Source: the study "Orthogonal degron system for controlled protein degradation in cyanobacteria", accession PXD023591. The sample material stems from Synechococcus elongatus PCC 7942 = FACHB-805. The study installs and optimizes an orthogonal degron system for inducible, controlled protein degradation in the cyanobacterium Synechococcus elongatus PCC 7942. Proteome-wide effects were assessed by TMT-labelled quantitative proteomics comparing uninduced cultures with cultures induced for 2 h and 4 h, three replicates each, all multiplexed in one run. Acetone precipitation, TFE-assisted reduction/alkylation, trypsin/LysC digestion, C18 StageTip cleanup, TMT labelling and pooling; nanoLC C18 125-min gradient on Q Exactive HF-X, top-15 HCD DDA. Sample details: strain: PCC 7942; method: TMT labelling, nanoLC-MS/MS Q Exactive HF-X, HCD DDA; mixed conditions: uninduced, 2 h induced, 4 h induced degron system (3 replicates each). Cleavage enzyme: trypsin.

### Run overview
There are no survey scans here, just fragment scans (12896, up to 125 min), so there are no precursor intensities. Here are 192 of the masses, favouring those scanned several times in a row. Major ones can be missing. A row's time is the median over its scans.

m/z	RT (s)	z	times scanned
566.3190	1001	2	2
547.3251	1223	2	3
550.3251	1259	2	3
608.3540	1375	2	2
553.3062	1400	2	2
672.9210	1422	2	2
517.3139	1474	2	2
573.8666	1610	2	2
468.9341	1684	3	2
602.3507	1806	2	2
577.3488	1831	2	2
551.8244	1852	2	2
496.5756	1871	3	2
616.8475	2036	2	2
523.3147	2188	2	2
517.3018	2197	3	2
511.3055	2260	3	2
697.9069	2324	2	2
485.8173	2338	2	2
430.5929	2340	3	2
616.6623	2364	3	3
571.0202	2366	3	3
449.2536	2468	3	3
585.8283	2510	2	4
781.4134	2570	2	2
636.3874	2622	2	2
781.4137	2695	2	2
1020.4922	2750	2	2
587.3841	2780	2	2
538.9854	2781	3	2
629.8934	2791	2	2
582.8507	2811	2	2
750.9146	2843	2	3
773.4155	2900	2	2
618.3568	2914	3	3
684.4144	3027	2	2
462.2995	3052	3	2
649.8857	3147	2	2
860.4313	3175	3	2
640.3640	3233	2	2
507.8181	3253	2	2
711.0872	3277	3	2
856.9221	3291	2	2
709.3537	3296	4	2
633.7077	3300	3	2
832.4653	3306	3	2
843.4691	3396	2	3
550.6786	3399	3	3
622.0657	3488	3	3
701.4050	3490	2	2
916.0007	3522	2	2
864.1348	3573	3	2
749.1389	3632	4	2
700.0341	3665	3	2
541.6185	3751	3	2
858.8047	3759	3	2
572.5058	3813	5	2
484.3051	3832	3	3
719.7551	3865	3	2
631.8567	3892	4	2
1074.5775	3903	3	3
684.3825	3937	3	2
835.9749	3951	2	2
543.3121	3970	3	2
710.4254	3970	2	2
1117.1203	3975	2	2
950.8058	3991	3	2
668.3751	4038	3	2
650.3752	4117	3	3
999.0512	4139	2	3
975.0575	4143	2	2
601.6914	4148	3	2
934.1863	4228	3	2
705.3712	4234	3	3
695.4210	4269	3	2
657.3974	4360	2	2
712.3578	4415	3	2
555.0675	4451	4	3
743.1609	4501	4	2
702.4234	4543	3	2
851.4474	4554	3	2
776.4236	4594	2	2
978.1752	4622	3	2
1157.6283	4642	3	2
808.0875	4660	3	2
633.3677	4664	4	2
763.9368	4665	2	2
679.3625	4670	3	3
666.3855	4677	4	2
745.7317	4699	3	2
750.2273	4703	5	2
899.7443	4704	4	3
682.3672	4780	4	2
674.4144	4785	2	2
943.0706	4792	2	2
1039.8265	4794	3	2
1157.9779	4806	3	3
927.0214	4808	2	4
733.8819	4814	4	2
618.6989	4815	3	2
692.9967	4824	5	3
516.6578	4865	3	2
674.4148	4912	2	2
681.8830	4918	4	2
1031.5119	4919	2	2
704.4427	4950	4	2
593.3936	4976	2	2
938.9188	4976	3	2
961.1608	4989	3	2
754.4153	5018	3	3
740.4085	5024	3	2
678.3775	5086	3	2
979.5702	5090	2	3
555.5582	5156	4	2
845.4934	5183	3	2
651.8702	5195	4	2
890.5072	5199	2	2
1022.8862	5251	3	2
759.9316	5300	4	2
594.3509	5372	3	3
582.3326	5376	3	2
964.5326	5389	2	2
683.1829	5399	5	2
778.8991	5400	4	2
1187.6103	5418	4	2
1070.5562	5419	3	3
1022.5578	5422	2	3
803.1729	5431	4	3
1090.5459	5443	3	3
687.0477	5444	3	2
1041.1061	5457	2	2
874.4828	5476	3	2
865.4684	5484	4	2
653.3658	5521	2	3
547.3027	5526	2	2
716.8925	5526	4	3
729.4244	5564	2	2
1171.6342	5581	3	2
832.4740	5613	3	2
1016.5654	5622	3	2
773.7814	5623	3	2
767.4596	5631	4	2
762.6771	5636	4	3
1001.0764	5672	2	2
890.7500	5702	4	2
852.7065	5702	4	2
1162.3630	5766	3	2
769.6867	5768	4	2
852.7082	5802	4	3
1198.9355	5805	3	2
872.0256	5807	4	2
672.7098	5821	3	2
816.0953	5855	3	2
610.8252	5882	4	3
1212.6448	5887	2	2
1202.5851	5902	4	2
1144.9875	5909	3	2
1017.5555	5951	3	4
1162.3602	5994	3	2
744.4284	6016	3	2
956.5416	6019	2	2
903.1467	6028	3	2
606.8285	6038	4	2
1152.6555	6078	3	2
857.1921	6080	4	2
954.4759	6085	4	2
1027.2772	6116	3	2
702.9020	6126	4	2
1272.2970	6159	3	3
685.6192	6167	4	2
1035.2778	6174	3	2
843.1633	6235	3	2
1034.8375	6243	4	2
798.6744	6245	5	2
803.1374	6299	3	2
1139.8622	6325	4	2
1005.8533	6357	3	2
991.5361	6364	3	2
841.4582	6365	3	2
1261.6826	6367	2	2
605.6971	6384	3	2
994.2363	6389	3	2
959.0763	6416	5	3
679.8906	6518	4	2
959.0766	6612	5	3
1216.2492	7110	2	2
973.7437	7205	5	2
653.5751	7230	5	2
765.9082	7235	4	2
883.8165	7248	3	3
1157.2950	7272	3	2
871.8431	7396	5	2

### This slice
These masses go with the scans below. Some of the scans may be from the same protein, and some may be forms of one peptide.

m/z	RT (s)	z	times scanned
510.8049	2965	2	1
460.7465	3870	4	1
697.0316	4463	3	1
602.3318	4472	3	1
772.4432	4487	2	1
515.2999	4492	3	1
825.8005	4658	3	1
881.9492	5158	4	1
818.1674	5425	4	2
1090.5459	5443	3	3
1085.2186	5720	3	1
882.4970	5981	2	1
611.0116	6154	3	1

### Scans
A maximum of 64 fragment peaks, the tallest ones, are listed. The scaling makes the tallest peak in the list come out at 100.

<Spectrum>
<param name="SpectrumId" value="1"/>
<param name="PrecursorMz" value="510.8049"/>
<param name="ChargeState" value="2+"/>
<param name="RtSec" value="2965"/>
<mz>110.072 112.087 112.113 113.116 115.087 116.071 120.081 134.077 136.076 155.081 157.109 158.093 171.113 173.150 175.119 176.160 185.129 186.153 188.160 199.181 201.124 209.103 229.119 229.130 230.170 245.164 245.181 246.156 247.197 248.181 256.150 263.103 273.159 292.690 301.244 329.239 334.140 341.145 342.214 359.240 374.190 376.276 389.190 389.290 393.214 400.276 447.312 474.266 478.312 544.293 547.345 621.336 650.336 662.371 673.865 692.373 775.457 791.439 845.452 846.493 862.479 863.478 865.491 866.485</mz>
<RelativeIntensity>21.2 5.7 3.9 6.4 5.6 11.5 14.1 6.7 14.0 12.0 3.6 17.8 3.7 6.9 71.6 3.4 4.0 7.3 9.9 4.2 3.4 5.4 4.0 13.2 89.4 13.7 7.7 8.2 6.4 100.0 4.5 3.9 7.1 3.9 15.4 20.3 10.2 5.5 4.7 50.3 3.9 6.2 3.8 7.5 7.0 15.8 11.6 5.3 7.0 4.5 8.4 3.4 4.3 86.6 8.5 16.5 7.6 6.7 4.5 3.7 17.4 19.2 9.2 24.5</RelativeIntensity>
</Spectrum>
Top candidate: [+229.1629]-VAFDIAR
Estimated confidence: 0.99
Source protein: 3-isopropylmalate dehydrogenase (leuB, Q31N34)
Matched peaks:
230.170  tag ion
662.371  b4+
175.119  y1+
359.240  y3+
329.239  b1+
158.093  y1-NH3+
692.373  y6+
400.276  b2+
301.244  a1+
120.081  Imm-F
229.130  y2-NH3+
334.140  int. AFD
547.345  b3+
246.156  y2+
775.457  b5+
112.087  Imm-R-NH3
474.266  y4+
342.214  y3-NH3+
185.129  int. IA
229.119  int. DI
263.103  int. FD
846.493  b6+
157.109  y1-H2O+
201.124  int. DI-CO
621.336  y5+

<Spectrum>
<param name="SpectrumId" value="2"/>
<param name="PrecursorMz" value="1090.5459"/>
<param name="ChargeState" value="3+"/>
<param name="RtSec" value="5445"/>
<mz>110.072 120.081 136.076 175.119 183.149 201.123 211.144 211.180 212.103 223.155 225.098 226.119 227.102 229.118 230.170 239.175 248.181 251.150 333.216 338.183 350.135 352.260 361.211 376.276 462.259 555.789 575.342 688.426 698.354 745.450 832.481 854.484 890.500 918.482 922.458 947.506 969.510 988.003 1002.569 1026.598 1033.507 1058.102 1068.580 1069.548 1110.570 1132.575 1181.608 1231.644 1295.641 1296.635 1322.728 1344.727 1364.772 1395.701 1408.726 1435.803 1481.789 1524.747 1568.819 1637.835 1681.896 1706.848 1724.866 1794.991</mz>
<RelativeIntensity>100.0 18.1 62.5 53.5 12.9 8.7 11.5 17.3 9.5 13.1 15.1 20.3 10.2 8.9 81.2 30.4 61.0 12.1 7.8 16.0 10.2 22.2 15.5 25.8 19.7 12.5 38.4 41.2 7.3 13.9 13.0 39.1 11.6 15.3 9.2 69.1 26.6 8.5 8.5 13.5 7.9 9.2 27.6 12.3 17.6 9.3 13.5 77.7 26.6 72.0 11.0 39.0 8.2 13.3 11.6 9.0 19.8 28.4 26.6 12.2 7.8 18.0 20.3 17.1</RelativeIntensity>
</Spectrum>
Top candidate: [+229.1629]-MTLLGSDYADVELSHLYVDNAAM[+15.9949]QLVR
Estimated confidence: 0.99
Source protein: 3-isopropylmalate dehydrogenase (leuB, Q31N34)
Matched peaks:
110.072  Imm-H
230.170  tag ion
1231.644  y11-CH4SO+
1296.635  b10+
947.506  b7+
136.076  Imm-Y
175.119  y1+
688.426  b4+
854.484  y8-CH4SO+
1344.727  y12-CH4SO+
575.342  b3+
1524.747  b12+
1068.580  y10-CH4SO+
969.510  y9-CH4SO+
1568.819  y14-CH4SO+
1295.641  y11+
1724.866  b14+
1481.789  y13-CH4SO+
462.259  b2+
1706.848  b14-H2O+
1110.570  b8+
338.183  int. LSH
361.211  b1+
918.482  y8+
225.098  int. SH
745.450  b5+
1181.608  b9+
1395.701  b11+
223.155  int. HL-CO
832.481  b6+
1069.548  b17++
1637.835  b13+
251.150  int. HL
1408.726  y12+
350.135  int. DYA
1132.575  y10+
922.458  b15-H2O++
229.118  int. VE
201.123  int. LS
988.003  b16++
1033.507  y9+
333.216  a1+
1681.896  y15-CH4SO+

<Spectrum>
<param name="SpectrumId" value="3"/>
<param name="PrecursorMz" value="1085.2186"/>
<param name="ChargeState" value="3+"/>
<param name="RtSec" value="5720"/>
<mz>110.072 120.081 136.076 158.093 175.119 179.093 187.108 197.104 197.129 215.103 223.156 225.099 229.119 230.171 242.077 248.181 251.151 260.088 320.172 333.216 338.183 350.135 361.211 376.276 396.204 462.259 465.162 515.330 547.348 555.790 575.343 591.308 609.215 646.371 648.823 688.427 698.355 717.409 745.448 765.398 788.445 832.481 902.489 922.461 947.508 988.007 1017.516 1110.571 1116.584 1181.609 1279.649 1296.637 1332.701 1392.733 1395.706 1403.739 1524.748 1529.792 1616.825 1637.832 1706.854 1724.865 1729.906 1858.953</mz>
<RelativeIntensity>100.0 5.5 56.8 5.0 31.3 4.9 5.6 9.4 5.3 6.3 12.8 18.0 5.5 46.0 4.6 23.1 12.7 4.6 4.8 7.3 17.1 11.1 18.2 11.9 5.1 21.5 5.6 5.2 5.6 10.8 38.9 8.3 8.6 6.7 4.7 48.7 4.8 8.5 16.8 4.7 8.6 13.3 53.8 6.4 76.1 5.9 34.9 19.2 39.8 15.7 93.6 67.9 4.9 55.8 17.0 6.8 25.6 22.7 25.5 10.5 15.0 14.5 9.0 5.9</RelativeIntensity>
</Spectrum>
Against scan 2, the neutral mass is about 15.98 Da lighter. Recurring here: scan 2's b9+, b10+, b11+, b12+, b13+, b14+, b16++ and y1+. Moved by the same mass: scan 2's y8+ to 902.489, y9+ to 1017.516, y10+ to 1116.584, y11+ to 1279.649, y12+ to 1392.733.
Top candidate: [+229.1629]-MTLLGSDYADVELSHLYVDNAAMQLVR
Estimated confidence: 0.99
Source protein: 3-isopropylmalate dehydrogenase (leuB, Q31N34)
Matched peaks:
110.072  Imm-H
1279.649  y11+
947.508  b7+
1296.637  b10+
136.076  Imm-Y
1392.733  y12+
902.489  y8+
688.427  b4+
230.171  tag ion
1116.584  y10+
575.343  b3+
1017.516  y9+
175.119  y1+
1524.748  b12+
1616.825  y14+
1529.792  y13+
462.259  b2+
1110.571  b8+
361.211  b1+
225.099  int. SH
338.183  int. LSH
1395.706  b11+
745.448  b5+
1181.609  b9+
1706.854  b14-H2O+
1724.865  b14+
832.481  b6+
223.156  int. HL-CO
251.151  int. HL
350.135  int. DYA
1637.832  b13+
197.104  int. SH-CO
1729.906  y15+
788.445  y7+
717.409  y6+
333.216  a1+
646.371  y5+
922.461  b15-H2O++
215.103  int. DV
1858.953  y16+
988.007  b16++
465.162  int. DYAD
187.108  int. DV-CO
547.348  a3+
229.119  int. VE
515.330  y4+
158.093  y1-NH3+
320.172  int. LSH-H2O
765.398  y13++
242.077  int. GSD-H2O
260.088  int. GSD

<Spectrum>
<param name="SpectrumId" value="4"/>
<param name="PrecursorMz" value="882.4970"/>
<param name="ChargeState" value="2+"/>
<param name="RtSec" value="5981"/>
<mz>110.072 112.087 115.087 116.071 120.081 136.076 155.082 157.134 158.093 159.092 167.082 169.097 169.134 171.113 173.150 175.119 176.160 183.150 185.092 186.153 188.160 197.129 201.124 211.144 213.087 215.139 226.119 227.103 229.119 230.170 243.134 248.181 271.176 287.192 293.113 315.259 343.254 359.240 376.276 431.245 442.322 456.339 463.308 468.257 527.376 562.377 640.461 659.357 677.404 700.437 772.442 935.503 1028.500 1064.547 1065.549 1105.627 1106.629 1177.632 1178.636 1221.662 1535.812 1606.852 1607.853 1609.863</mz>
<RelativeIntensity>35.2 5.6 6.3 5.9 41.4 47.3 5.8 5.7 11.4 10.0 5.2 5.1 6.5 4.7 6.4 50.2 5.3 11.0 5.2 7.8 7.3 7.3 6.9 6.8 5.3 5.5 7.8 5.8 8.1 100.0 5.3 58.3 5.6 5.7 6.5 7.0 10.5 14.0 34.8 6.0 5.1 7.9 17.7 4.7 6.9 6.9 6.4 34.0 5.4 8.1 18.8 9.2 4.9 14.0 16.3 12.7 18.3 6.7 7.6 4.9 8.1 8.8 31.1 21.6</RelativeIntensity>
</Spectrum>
Top candidate: [+229.1629]-GGSLDLYELVEALR
Estimated confidence: 0.99
Source protein: Biosynthetic arginine decarboxylase (speA, Q31PF2)
Matched peaks:
230.170  tag ion
175.119  y1+
136.076  Imm-Y
659.357  b5+
772.442  b6+
1065.549  b8+ 13C
359.240  y3+
1064.547  b8+
1105.627  y9+
158.093  y1-NH3+
935.503  b7+
700.437  y6+
1178.636  b9+ 13C
1177.632  b9+
431.245  b3+
287.192  b1+
112.087  Imm-R-NH3
271.176  y2-NH3+

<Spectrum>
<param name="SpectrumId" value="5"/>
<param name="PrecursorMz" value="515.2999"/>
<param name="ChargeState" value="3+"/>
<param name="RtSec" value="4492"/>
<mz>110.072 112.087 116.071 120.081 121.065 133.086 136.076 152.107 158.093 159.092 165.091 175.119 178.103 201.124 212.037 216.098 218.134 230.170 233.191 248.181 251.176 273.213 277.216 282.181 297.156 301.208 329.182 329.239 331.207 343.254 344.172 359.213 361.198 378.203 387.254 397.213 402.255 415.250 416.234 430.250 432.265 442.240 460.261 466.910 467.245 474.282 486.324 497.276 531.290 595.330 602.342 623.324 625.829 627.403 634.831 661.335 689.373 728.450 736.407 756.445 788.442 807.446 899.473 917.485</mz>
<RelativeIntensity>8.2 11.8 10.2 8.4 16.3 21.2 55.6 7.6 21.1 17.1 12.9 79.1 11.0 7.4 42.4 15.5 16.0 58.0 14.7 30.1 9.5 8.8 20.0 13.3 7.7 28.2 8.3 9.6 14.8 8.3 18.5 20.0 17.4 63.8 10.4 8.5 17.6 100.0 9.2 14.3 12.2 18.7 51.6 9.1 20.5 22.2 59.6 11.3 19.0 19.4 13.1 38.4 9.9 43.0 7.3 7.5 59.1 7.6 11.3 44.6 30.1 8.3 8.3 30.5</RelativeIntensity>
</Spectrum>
Top candidate: [+229.1629]-ANVLEVSQLWR
Estimated confidence: 0.99
Source protein: 3-isopropylmalate dehydrogenase (leuB, Q31N34)
Matched peaks:
415.250  b2+
175.119  y1+
486.324  a3+
689.373  y5+
230.170  tag ion
756.445  b5+
627.403  b4+
917.485  y7+
788.442  y6+
301.208  b1+
474.282  y3+
158.093  y1-NH3+
344.172  y2-NH3+
361.198  y2+
159.092  Imm-W
216.098  int. SQ
602.342  y4+
112.087  Imm-R-NH3
387.254  a2+
273.213  a1+
899.473  y7-H2O+
329.182  int. SQL
728.450  a5+

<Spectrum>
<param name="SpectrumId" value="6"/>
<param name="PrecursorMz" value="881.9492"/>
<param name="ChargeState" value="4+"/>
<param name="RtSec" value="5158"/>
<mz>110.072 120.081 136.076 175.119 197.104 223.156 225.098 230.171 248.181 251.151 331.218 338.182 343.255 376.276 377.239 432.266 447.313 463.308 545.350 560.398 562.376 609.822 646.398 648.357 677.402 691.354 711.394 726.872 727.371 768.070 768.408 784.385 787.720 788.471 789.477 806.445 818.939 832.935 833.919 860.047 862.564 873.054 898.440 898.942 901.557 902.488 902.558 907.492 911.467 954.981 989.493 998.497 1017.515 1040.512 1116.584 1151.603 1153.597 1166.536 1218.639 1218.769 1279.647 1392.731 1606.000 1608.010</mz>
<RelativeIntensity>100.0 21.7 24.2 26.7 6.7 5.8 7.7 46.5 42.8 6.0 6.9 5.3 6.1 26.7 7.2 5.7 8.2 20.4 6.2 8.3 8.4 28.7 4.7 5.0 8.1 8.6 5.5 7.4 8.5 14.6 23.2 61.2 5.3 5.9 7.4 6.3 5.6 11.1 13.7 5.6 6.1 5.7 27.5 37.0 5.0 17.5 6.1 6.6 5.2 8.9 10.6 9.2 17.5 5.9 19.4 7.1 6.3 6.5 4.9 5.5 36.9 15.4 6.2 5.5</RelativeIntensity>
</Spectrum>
Compared with scan 3, the neutral mass is about 271.13 Da heavier. Recurring here: that scan's y1+, y8+, y9+, y10+, y11+ and y12+. Moved by the same mass: scan 3's b7+ to 1218.639 (b9+ here).
Top candidate: [+229.1629]-DRMTLLGSDYADVELSHLYVDNAAMQLVR
Estimated confidence: 0.99
Source protein: 3-isopropylmalate dehydrogenase (leuB, Q31N34)
Matched peaks:
110.072  Imm-H
784.385  b12++
230.171  tag ion
898.942  b14++ 13C
1279.647  y11+
609.822  b9++
898.440  b14++
175.119  y1+
136.076  Imm-Y
1116.584  y10+
902.488  y8+
1017.515  y9+
1392.731  y12+
833.919  b13++
989.493  b16-H2O++
998.497  b16++
954.981  b15++
691.354  b10++
727.371  b11++ 13C
225.098  int. SH
726.872  b11++
197.104  int. SH-CO
251.151  b2++
338.182  int. LSH
1218.639  b9+
Probable second peptide in the scan: [+229.1629]-TTLTAAITTVLAK[+229.1629] (2+), giving y1+ 376.276, b2+ 432.266, y2+ 447.313, b3+ 545.350, y3+ 560.398, b4+ 646.398, b6+ 788.471, b7+ 901.557

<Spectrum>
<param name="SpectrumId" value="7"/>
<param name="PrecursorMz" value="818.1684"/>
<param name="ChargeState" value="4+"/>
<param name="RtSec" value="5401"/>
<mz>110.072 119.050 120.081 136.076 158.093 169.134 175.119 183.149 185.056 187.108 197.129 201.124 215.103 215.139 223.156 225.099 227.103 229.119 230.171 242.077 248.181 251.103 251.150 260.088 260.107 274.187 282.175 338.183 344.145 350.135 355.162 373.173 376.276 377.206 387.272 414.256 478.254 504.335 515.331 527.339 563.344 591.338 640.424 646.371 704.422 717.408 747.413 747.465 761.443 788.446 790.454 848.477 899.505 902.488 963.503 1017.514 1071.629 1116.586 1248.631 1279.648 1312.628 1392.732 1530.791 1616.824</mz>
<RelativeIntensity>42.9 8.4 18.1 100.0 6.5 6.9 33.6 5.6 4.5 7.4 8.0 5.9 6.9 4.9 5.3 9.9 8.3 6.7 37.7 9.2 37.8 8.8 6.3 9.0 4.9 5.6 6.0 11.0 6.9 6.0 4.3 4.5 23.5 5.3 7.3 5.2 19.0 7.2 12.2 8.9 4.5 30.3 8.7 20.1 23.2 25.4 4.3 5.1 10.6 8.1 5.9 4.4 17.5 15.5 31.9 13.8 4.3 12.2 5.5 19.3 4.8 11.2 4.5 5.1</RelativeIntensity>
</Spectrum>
Relative to scan 3, this peptide measures about 16.01 Da heavier. The peaks in common include scan 3's y6+, y7+, y8+, y9+, y10+, y11+, y12+ and y14+. Moved by the same mass: that scan's b4+ to 704.422, b5+ to 761.443, b6+ to 848.477, b7+ to 963.503, b10+ to 1312.628.
Top candidate: [+229.1629]-M[+15.9949]TLLGSDYADVELSHLYVDNAAMQLVR
Estimated confidence: 0.99
Source protein: 3-isopropylmalate dehydrogenase (leuB, Q31N34)
Matched peaks:
136.076  Imm-Y
110.072  Imm-H
230.171  tag ion
175.119  y1+
963.503  b7+
591.338  b3+
717.408  y6+
704.422  b4+
646.371  y5+
1279.648  y11+
478.254  b2+
899.505  b7-CH4SO+
902.488  y8+
1017.514  y9+
515.331  y4+
1116.586  y10+
1392.732  y12+
338.183  int. LSH
761.443  b5+
225.099  int. SH
242.077  int. GSD-H2O
260.088  int. GSD
527.339  b3-CH4SO+
640.424  b4-CH4SO+
788.446  y7+
197.129  int. TL-H2O
187.108  int. DV-CO
387.272  y3+
215.103  int. DV
344.145  int. DVE
229.119  int. VE
158.093  y1-NH3+
251.150  int. HL
350.135  int. DYA
201.124  int. LS
274.187  y2+
1248.631  b10-CH4SO+
377.206  b1+
223.156  int. HL-CO
414.256  b2-CH4SO+
1616.824  y14+
215.139  int. TL
260.107  int. MQ
1312.628  b10+
563.344  a3+
373.173  int. LGSD
848.477  b6+

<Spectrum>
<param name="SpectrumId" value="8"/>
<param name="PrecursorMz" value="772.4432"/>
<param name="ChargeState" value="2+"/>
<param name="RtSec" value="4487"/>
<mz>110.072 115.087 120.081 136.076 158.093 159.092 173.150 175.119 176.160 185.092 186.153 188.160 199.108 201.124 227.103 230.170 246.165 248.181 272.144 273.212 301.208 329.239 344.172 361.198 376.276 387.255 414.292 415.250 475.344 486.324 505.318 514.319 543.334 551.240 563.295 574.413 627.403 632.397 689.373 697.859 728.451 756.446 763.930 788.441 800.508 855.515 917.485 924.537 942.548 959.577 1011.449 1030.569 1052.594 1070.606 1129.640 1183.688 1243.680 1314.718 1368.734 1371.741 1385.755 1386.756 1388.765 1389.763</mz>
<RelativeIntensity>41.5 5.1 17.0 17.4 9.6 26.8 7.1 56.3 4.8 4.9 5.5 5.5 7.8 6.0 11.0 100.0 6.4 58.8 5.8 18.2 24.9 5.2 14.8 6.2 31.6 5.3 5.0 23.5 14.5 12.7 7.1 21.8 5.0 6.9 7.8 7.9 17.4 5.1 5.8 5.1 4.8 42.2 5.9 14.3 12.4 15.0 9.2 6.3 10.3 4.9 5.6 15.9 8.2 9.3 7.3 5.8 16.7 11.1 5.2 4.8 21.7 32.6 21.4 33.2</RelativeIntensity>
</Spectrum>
The same neutral mass as scan 5, at another charge and at about the same time. Shared peaks include that scan's b2+, b4+, b5+, y1+, y2+, y5+, y6+ and y7+.
Top candidate: [+229.1629]-ANVLEVSQLWR
Estimated confidence: 0.99
Source protein: 3-isopropylmalate dehydrogenase (leuB, Q31N34)
Matched peaks:
230.170  tag ion
175.119  y1+
756.446  b5+
159.092  Imm-W
301.208  b1+
415.250  b2+
514.319  b3+
273.212  a1+
627.403  b4+
1243.680  y10+
1030.569  y8+
855.515  b6+
344.172  y2-NH3+
788.441  y6+
486.324  a3+
942.548  b7+
158.093  y1-NH3+
1070.606  b8+
917.485  y7+
1052.594  b8-H2O+
1129.640  y9+
924.537  b7-H2O+
361.198  y2+
763.930  precursor-NH3++
1183.688  b9+
689.373  y5+
387.255  a2+
728.451  a5+

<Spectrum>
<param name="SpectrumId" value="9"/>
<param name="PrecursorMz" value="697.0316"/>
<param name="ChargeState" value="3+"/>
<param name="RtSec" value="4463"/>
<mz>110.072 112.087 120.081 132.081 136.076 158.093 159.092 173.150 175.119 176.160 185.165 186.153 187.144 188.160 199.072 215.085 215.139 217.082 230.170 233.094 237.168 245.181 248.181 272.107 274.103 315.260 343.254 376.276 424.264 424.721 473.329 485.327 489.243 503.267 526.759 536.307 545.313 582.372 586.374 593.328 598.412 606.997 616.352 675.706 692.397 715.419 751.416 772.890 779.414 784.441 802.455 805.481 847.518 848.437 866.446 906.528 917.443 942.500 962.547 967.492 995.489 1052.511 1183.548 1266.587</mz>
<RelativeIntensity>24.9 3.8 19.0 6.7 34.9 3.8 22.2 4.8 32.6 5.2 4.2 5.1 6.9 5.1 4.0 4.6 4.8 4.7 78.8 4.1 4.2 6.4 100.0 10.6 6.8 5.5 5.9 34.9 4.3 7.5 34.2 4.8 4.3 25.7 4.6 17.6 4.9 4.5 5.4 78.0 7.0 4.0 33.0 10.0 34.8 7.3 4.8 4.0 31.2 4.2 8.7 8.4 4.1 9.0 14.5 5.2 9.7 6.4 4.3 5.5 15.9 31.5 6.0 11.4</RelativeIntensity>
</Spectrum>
Top candidate: [+229.1629]-TGDLYSEGMTLVGC[+57.0215]K[+229.1629]
Estimated confidence: 0.99
Source protein: 3-isopropylmalate dehydrogenase (leuB, Q31N34)
Matched peaks:
230.170  tag ion
593.328  y3+
136.076  Imm-Y
376.276  y1+
692.397  y4+
616.352  b4+
1052.511  b8+
779.414  b5+
503.267  b3+
536.307  y2+
995.489  b7+
866.446  b6+
1266.587  b10-H2O+
848.437  b6-H2O+
805.481  y5+
187.144  int. TL-CO
274.103  int. SEG
1183.548  b9+
967.492  a7+
906.528  y6+
215.139  int. TL
751.416  a5+
217.082  int. SE
215.085  int. MT-H2O
233.094  int. MT
199.072  int. SE-H2O

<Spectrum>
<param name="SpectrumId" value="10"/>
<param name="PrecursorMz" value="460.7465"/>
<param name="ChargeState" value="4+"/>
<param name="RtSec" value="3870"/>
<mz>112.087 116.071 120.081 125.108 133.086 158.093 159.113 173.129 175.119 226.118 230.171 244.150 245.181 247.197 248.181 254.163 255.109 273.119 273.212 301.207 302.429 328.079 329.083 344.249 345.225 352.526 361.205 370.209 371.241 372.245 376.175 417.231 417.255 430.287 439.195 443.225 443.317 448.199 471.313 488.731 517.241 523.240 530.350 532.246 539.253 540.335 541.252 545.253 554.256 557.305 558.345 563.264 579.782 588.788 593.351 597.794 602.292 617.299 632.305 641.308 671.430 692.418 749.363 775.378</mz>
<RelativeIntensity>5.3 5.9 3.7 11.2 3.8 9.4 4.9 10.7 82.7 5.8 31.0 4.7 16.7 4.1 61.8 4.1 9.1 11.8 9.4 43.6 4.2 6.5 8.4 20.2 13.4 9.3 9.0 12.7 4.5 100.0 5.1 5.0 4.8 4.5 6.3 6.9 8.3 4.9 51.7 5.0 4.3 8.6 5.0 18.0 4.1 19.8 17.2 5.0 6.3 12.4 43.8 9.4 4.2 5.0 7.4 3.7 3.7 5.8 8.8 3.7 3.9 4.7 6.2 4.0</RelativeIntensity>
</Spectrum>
Top candidate: not identified

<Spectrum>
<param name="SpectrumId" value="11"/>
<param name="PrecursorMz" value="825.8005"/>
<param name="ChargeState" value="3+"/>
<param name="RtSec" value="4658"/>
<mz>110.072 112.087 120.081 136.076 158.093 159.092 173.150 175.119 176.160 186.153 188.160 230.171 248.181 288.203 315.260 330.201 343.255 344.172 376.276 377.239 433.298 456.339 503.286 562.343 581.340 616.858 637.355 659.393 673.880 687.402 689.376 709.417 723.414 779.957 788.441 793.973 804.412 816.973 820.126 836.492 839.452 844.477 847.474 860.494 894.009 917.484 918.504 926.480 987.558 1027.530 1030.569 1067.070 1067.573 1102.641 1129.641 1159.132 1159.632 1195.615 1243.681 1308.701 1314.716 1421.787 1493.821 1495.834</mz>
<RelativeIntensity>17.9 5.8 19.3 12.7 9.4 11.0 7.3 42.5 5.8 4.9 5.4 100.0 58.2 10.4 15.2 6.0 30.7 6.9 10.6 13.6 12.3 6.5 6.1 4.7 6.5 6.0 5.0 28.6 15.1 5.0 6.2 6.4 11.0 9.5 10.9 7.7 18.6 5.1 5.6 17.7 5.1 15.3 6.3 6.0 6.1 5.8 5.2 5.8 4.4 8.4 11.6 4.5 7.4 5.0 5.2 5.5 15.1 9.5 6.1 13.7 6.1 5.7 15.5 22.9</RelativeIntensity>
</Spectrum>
Compared with scan 5, the neutral mass is about 931.50 Da heavier. The peaks in common include that scan's y1+, y6+ and y7+.
Top candidate: [+229.1629]-LC[+57.0215]SVDK[+229.1629]ANVLEVSQLWR
Estimated confidence: 0.99
Source protein: 3-isopropylmalate dehydrogenase (leuB, Q31N34)
Matched peaks:
230.171  tag ion
175.119  y1+
343.255  b1+
659.393  int. SVDK[+229.1629]
804.412  b5+
836.492  y12++
844.477  b11++
315.260  a1+
673.880  b8++
1030.569  y8+
159.092  Imm-W
723.414  b9++
788.441  y6+
779.957  b10++
158.093  y1-NH3+
1067.573  y16++ 13C
344.172  y2-NH3+
581.340  b6++
1243.681  y10+
894.009  b12++
503.286  b2+
1314.716  y11+
616.858  b7++
112.087  Imm-R-NH3
917.484  y7+
820.126  precursor-NH3+++
1129.641  y9+
1067.070  y16++

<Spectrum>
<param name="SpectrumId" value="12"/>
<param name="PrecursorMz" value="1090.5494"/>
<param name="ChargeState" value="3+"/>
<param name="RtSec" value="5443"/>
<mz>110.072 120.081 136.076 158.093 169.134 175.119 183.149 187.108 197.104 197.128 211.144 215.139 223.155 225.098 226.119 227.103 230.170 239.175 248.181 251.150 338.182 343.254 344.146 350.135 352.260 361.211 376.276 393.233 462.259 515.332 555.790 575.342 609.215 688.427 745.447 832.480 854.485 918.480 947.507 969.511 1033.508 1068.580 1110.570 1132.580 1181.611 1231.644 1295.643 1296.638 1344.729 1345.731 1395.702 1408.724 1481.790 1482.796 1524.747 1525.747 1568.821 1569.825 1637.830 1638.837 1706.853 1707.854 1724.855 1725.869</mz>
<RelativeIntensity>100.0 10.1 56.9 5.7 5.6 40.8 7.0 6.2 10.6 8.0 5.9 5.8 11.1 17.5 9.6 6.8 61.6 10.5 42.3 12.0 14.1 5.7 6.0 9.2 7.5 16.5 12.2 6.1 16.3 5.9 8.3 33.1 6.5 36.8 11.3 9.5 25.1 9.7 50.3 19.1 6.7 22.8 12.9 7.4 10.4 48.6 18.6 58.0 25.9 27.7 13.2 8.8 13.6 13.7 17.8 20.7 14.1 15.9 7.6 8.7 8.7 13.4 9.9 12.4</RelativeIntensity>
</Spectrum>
Same precursor as scan 2 and at about the same time. The peaks in common include that scan's b13+, b14+, y1+, y8+, y9+, y10+, y11+ and y12+.
Top candidate: [+229.1629]-MTLLGSDYADVELSHLYVDNAAM[+15.9949]QLVR
Estimated confidence: 0.99
Source protein: 3-isopropylmalate dehydrogenase (leuB, Q31N34)
Matched peaks:
110.072  Imm-H
230.170  tag ion
1296.638  b10+
136.076  Imm-Y
947.507  b7+
1231.644  y11-CH4SO+
175.119  y1+
688.427  b4+
575.342  b3+
1345.731  y12-CH4SO+ 13C
1344.729  y12-CH4SO+
854.485  y8-CH4SO+
1068.580  y10-CH4SO+
1525.747  b12+ 13C
969.511  y9-CH4SO+
1295.643  y11+
1524.747  b12+
225.098  int. SH
361.211  b1+
462.259  b2+
1569.825  y14-CH4SO+ 13C
338.182  int. LSH
1568.821  y14-CH4SO+
1482.796  y13-CH4SO+ 13C
1481.790  y13-CH4SO+
1707.854  b14-H2O+ 13C
1395.702  b11+
1110.570  b8+
1725.869  b14+ 13C
251.150  int. HL
745.447  b5+
223.155  int. HL-CO
197.104  int. SH-CO
1181.611  b9+
1724.855  b14+
918.480  y8+
832.480  b6+
350.135  int. DYA
1408.724  y12+
1706.853  b14-H2O+
1638.837  b13+ 13C
197.128  int. TL-H2O
1637.830  b13+
1132.580  y10+
1033.508  y9+
344.146  int. DVE
515.332  y4+
215.139  int. TL
158.093  y1-NH3+

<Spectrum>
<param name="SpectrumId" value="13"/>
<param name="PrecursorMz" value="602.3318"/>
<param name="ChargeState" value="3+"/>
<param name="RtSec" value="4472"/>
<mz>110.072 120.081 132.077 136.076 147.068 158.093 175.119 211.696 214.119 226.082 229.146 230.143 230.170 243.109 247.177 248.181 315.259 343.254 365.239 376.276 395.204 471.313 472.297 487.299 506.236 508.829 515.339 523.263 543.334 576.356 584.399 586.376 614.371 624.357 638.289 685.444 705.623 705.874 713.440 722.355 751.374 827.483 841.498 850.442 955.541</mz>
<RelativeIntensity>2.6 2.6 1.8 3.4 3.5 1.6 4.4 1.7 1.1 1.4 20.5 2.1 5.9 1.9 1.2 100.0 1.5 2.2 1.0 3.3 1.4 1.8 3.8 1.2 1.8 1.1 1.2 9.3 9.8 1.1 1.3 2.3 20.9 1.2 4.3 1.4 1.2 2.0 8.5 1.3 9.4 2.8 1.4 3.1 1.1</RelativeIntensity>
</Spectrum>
Top candidate: [+229.1629]-IEAAVNQVLDQGYR
Estimated confidence: 0.99
Source protein: 3-isopropylmalate dehydrogenase (leuB, Q31N34)
Matched peaks:
614.371  b4+
543.334  b3+
751.374  y6+
523.263  y4+
713.440  b5+
230.170  tag ion
175.119  y1+
638.289  y5+
472.297  b2+
136.076  Imm-Y
850.442  y7+
827.483  b6+
586.376  a4+
343.254  b1+
506.236  y4-NH3+
158.093  y1-NH3+
315.259  a1+
395.204  y3+
685.444  a5+
515.339  a3+
955.541  b7+

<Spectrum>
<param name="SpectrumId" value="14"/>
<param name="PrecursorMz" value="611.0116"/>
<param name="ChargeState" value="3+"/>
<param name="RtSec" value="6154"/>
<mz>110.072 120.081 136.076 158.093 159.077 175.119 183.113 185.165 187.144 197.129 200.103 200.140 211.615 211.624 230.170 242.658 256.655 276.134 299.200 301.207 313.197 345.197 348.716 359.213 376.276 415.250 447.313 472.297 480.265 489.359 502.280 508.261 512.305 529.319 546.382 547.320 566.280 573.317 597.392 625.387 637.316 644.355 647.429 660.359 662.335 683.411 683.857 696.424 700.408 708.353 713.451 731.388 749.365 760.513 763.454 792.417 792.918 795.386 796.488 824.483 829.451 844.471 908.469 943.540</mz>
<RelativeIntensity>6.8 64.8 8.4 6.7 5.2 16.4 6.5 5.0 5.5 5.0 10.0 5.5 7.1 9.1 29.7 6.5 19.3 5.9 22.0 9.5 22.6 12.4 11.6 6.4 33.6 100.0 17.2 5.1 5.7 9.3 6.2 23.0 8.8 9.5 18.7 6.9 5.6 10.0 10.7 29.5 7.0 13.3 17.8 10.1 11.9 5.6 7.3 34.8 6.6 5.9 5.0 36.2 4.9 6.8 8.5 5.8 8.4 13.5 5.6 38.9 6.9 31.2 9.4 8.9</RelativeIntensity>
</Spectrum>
Top candidate: [+229.1629]-ANPLAQVLSAAM[+15.9949]MLR
Estimated confidence: 0.50
Competing matches: [+229.1629]-ANPLAQVLSAAMM[+15.9949]LR (prob. 0.45)
Source protein: 3-isopropylmalate dehydrogenase (leuB, Q31N34)
Matched peaks for the first candidate:
415.250  b2+
824.483  b6+
731.388  y7-CH4SO+
696.424  b5+
844.471  y8-CH4SO+
230.170  tag ion
625.387  b4+
175.119  y1+
795.386  y7+
644.355  y6-CH4SO+
597.392  a4+
660.359  y12++
573.317  y5-CH4SO+
301.207  b1+
908.469  y8+
943.540  y9-CH4SO+
512.305  b3+
637.316  y5+
158.093  y1-NH3+
502.280  y4-CH4SO+
708.353  y6+
566.280  y4+
796.488  a6+

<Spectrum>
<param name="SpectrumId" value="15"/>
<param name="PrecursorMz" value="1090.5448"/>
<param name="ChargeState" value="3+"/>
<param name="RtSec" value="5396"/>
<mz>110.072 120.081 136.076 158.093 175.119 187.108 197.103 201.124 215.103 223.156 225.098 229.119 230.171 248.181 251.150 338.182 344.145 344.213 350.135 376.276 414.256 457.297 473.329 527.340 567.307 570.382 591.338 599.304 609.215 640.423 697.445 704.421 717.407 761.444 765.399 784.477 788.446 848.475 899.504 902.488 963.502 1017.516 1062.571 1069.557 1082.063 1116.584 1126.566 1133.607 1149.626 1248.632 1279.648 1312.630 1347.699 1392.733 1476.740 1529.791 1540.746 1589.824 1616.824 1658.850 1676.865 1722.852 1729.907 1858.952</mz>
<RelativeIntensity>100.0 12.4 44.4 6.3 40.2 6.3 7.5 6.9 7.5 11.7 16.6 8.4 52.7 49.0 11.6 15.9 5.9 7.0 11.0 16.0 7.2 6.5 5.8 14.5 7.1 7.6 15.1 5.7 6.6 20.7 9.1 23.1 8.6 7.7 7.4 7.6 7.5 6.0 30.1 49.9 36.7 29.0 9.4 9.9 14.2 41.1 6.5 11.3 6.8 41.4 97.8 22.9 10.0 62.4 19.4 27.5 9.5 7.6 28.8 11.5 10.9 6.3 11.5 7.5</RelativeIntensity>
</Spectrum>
Same neutral mass as scan 7, at another charge and at about the same time. Shared peaks include that scan's y6+, y7+, y8+, y9+, y10+, y11+, y12+ and y14+.
Top candidate: [+229.1629]-M[+15.9949]TLLGSDYADVELSHLYVDNAAMQLVR
Estimated confidence: 0.99
Source protein: 3-isopropylmalate dehydrogenase (leuB, Q31N34)
Matched peaks:
110.072  Imm-H
1279.648  y11+
1392.733  y12+
230.171  tag ion
902.488  y8+
136.076  Imm-Y
1248.632  b10-CH4SO+
1116.584  y10+
175.119  y1+
963.502  b7+
899.504  b7-CH4SO+
1017.516  y9+
1616.824  y14+
1529.791  y13+
704.421  b4+
1312.630  b10+
640.423  b4-CH4SO+
1476.740  b12-CH4SO+
225.098  int. SH
338.182  int. LSH
591.338  b3+
527.340  b3-CH4SO+
223.156  int. HL-CO
251.150  int. HL
1729.907  y15+
1133.607  b9-CH4SO+
350.135  int. DYA
1676.865  b14-CH4SO+
1347.699  b11-CH4SO+
1540.746  b12+
1062.571  b8-CH4SO+
697.445  b5-CH4SO+
717.407  y6+
229.119  int. VE
761.444  b5+
784.477  b6-CH4SO+
1589.824  b13-CH4SO+
197.103  int. SH-CO
215.103  int. DV
1858.952  y16+
788.446  y7+
765.399  y13++
414.256  b2-CH4SO+
201.124  int. LS
1126.566  b8+
158.093  y1-NH3+
187.108  int. DV-CO
1722.852  b14-H2O+
848.475  b6+
344.145  int. DVE

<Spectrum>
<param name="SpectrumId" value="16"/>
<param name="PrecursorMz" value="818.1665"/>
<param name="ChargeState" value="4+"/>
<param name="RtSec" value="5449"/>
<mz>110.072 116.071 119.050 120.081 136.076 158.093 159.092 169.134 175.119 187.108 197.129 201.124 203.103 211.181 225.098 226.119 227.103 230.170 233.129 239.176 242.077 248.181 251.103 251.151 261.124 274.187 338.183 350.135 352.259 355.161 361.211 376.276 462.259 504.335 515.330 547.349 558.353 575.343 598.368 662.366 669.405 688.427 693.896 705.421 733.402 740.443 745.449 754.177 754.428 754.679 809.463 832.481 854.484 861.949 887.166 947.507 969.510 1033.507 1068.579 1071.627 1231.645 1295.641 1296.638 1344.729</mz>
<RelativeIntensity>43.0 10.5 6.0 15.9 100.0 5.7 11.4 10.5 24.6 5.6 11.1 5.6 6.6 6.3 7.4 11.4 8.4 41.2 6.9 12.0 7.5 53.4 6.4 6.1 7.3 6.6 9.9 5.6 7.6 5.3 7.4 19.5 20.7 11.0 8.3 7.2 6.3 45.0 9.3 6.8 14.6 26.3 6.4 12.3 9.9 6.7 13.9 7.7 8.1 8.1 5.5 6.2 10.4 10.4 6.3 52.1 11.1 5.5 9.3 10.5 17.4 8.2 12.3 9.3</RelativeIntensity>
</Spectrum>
Same precursor as scan 7. A modification may sit on another residue here, which would move the fragments between the two sites. The peaks in common include scan 7's y1+, y2+ and y4+.
Top candidate: [+229.1629]-MTLLGSDYADVELSHLYVDNAAM[+15.9949]QLVR
Estimated confidence: 0.99
Source protein: 3-isopropylmalate dehydrogenase (leuB, Q31N34)
Matched peaks:
136.076  Imm-Y
947.507  b7+
575.343  b3+
110.072  Imm-H
230.170  tag ion
688.427  b4+
175.119  y1+
462.259  b2+
1231.645  y11-CH4SO+
669.405  y6-CH4SO+
745.449  b5+
1296.638  b10+
969.510  y9-CH4SO+
854.484  y8-CH4SO+
338.183  int. LSH
733.402  y6+
1344.729  y12-CH4SO+
1068.579  y10-CH4SO+
598.368  y5-CH4SO+
515.330  y4+
1295.641  y11+
361.211  b1+
225.098  int. SH
547.349  a3+
662.366  y5+
740.443  y7-CH4SO+
274.187  y2+
832.481  b6+
251.151  int. HL
158.093  y1-NH3+
350.135  int. DYA
201.124  int. LS
1033.507  y9+

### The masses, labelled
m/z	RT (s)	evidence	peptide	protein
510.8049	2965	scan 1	[+229.1629]-VAFDIAR	leuB
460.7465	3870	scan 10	unassigned	-
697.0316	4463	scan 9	[+229.1629]-TGDLYSEGMTLVGC[+57.0215]K[+229.1629]	leuB
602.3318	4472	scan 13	[+229.1629]-IEAAVNQVLDQGYR	leuB
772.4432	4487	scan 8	[+229.1629]-ANVLEVSQLWR	leuB
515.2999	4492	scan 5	[+229.1629]-ANVLEVSQLWR	leuB
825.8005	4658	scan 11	[+229.1629]-LC[+57.0215]SVDK[+229.1629]ANVLEVSQLWR	leuB
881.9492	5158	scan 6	[+229.1629]-DRMTLLGSDYADVELSHLYVDNAAMQLVR	leuB
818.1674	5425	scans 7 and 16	[+229.1629]-M[+15.9949]TLLGSDYADVELSHLYVDNAAMQLVR	leuB
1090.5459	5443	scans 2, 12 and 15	[+229.1629]-MTLLGSDYADVELSHLYVDNAAM[+15.9949]QLVR	leuB
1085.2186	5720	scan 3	[+229.1629]-MTLLGSDYADVELSHLYVDNAAMQLVR	leuB
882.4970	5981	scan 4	[+229.1629]-GGSLDLYELVEALR	speA
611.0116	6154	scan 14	[+229.1629]-ANPLAQVLSAAM[+15.9949]MLR (site uncertain)	leuB

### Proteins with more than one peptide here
- Scans 1, 2, 3, 5, 6, 7, 8, 9, 11, 12, 13, 14, 15 and 16: 8 peptides of 3-isopropylmalate dehydrogenase (leuB, Q31N34). These scans cover residues 177-183, 189-234, 295-309 and 321-349 of its 365 residues.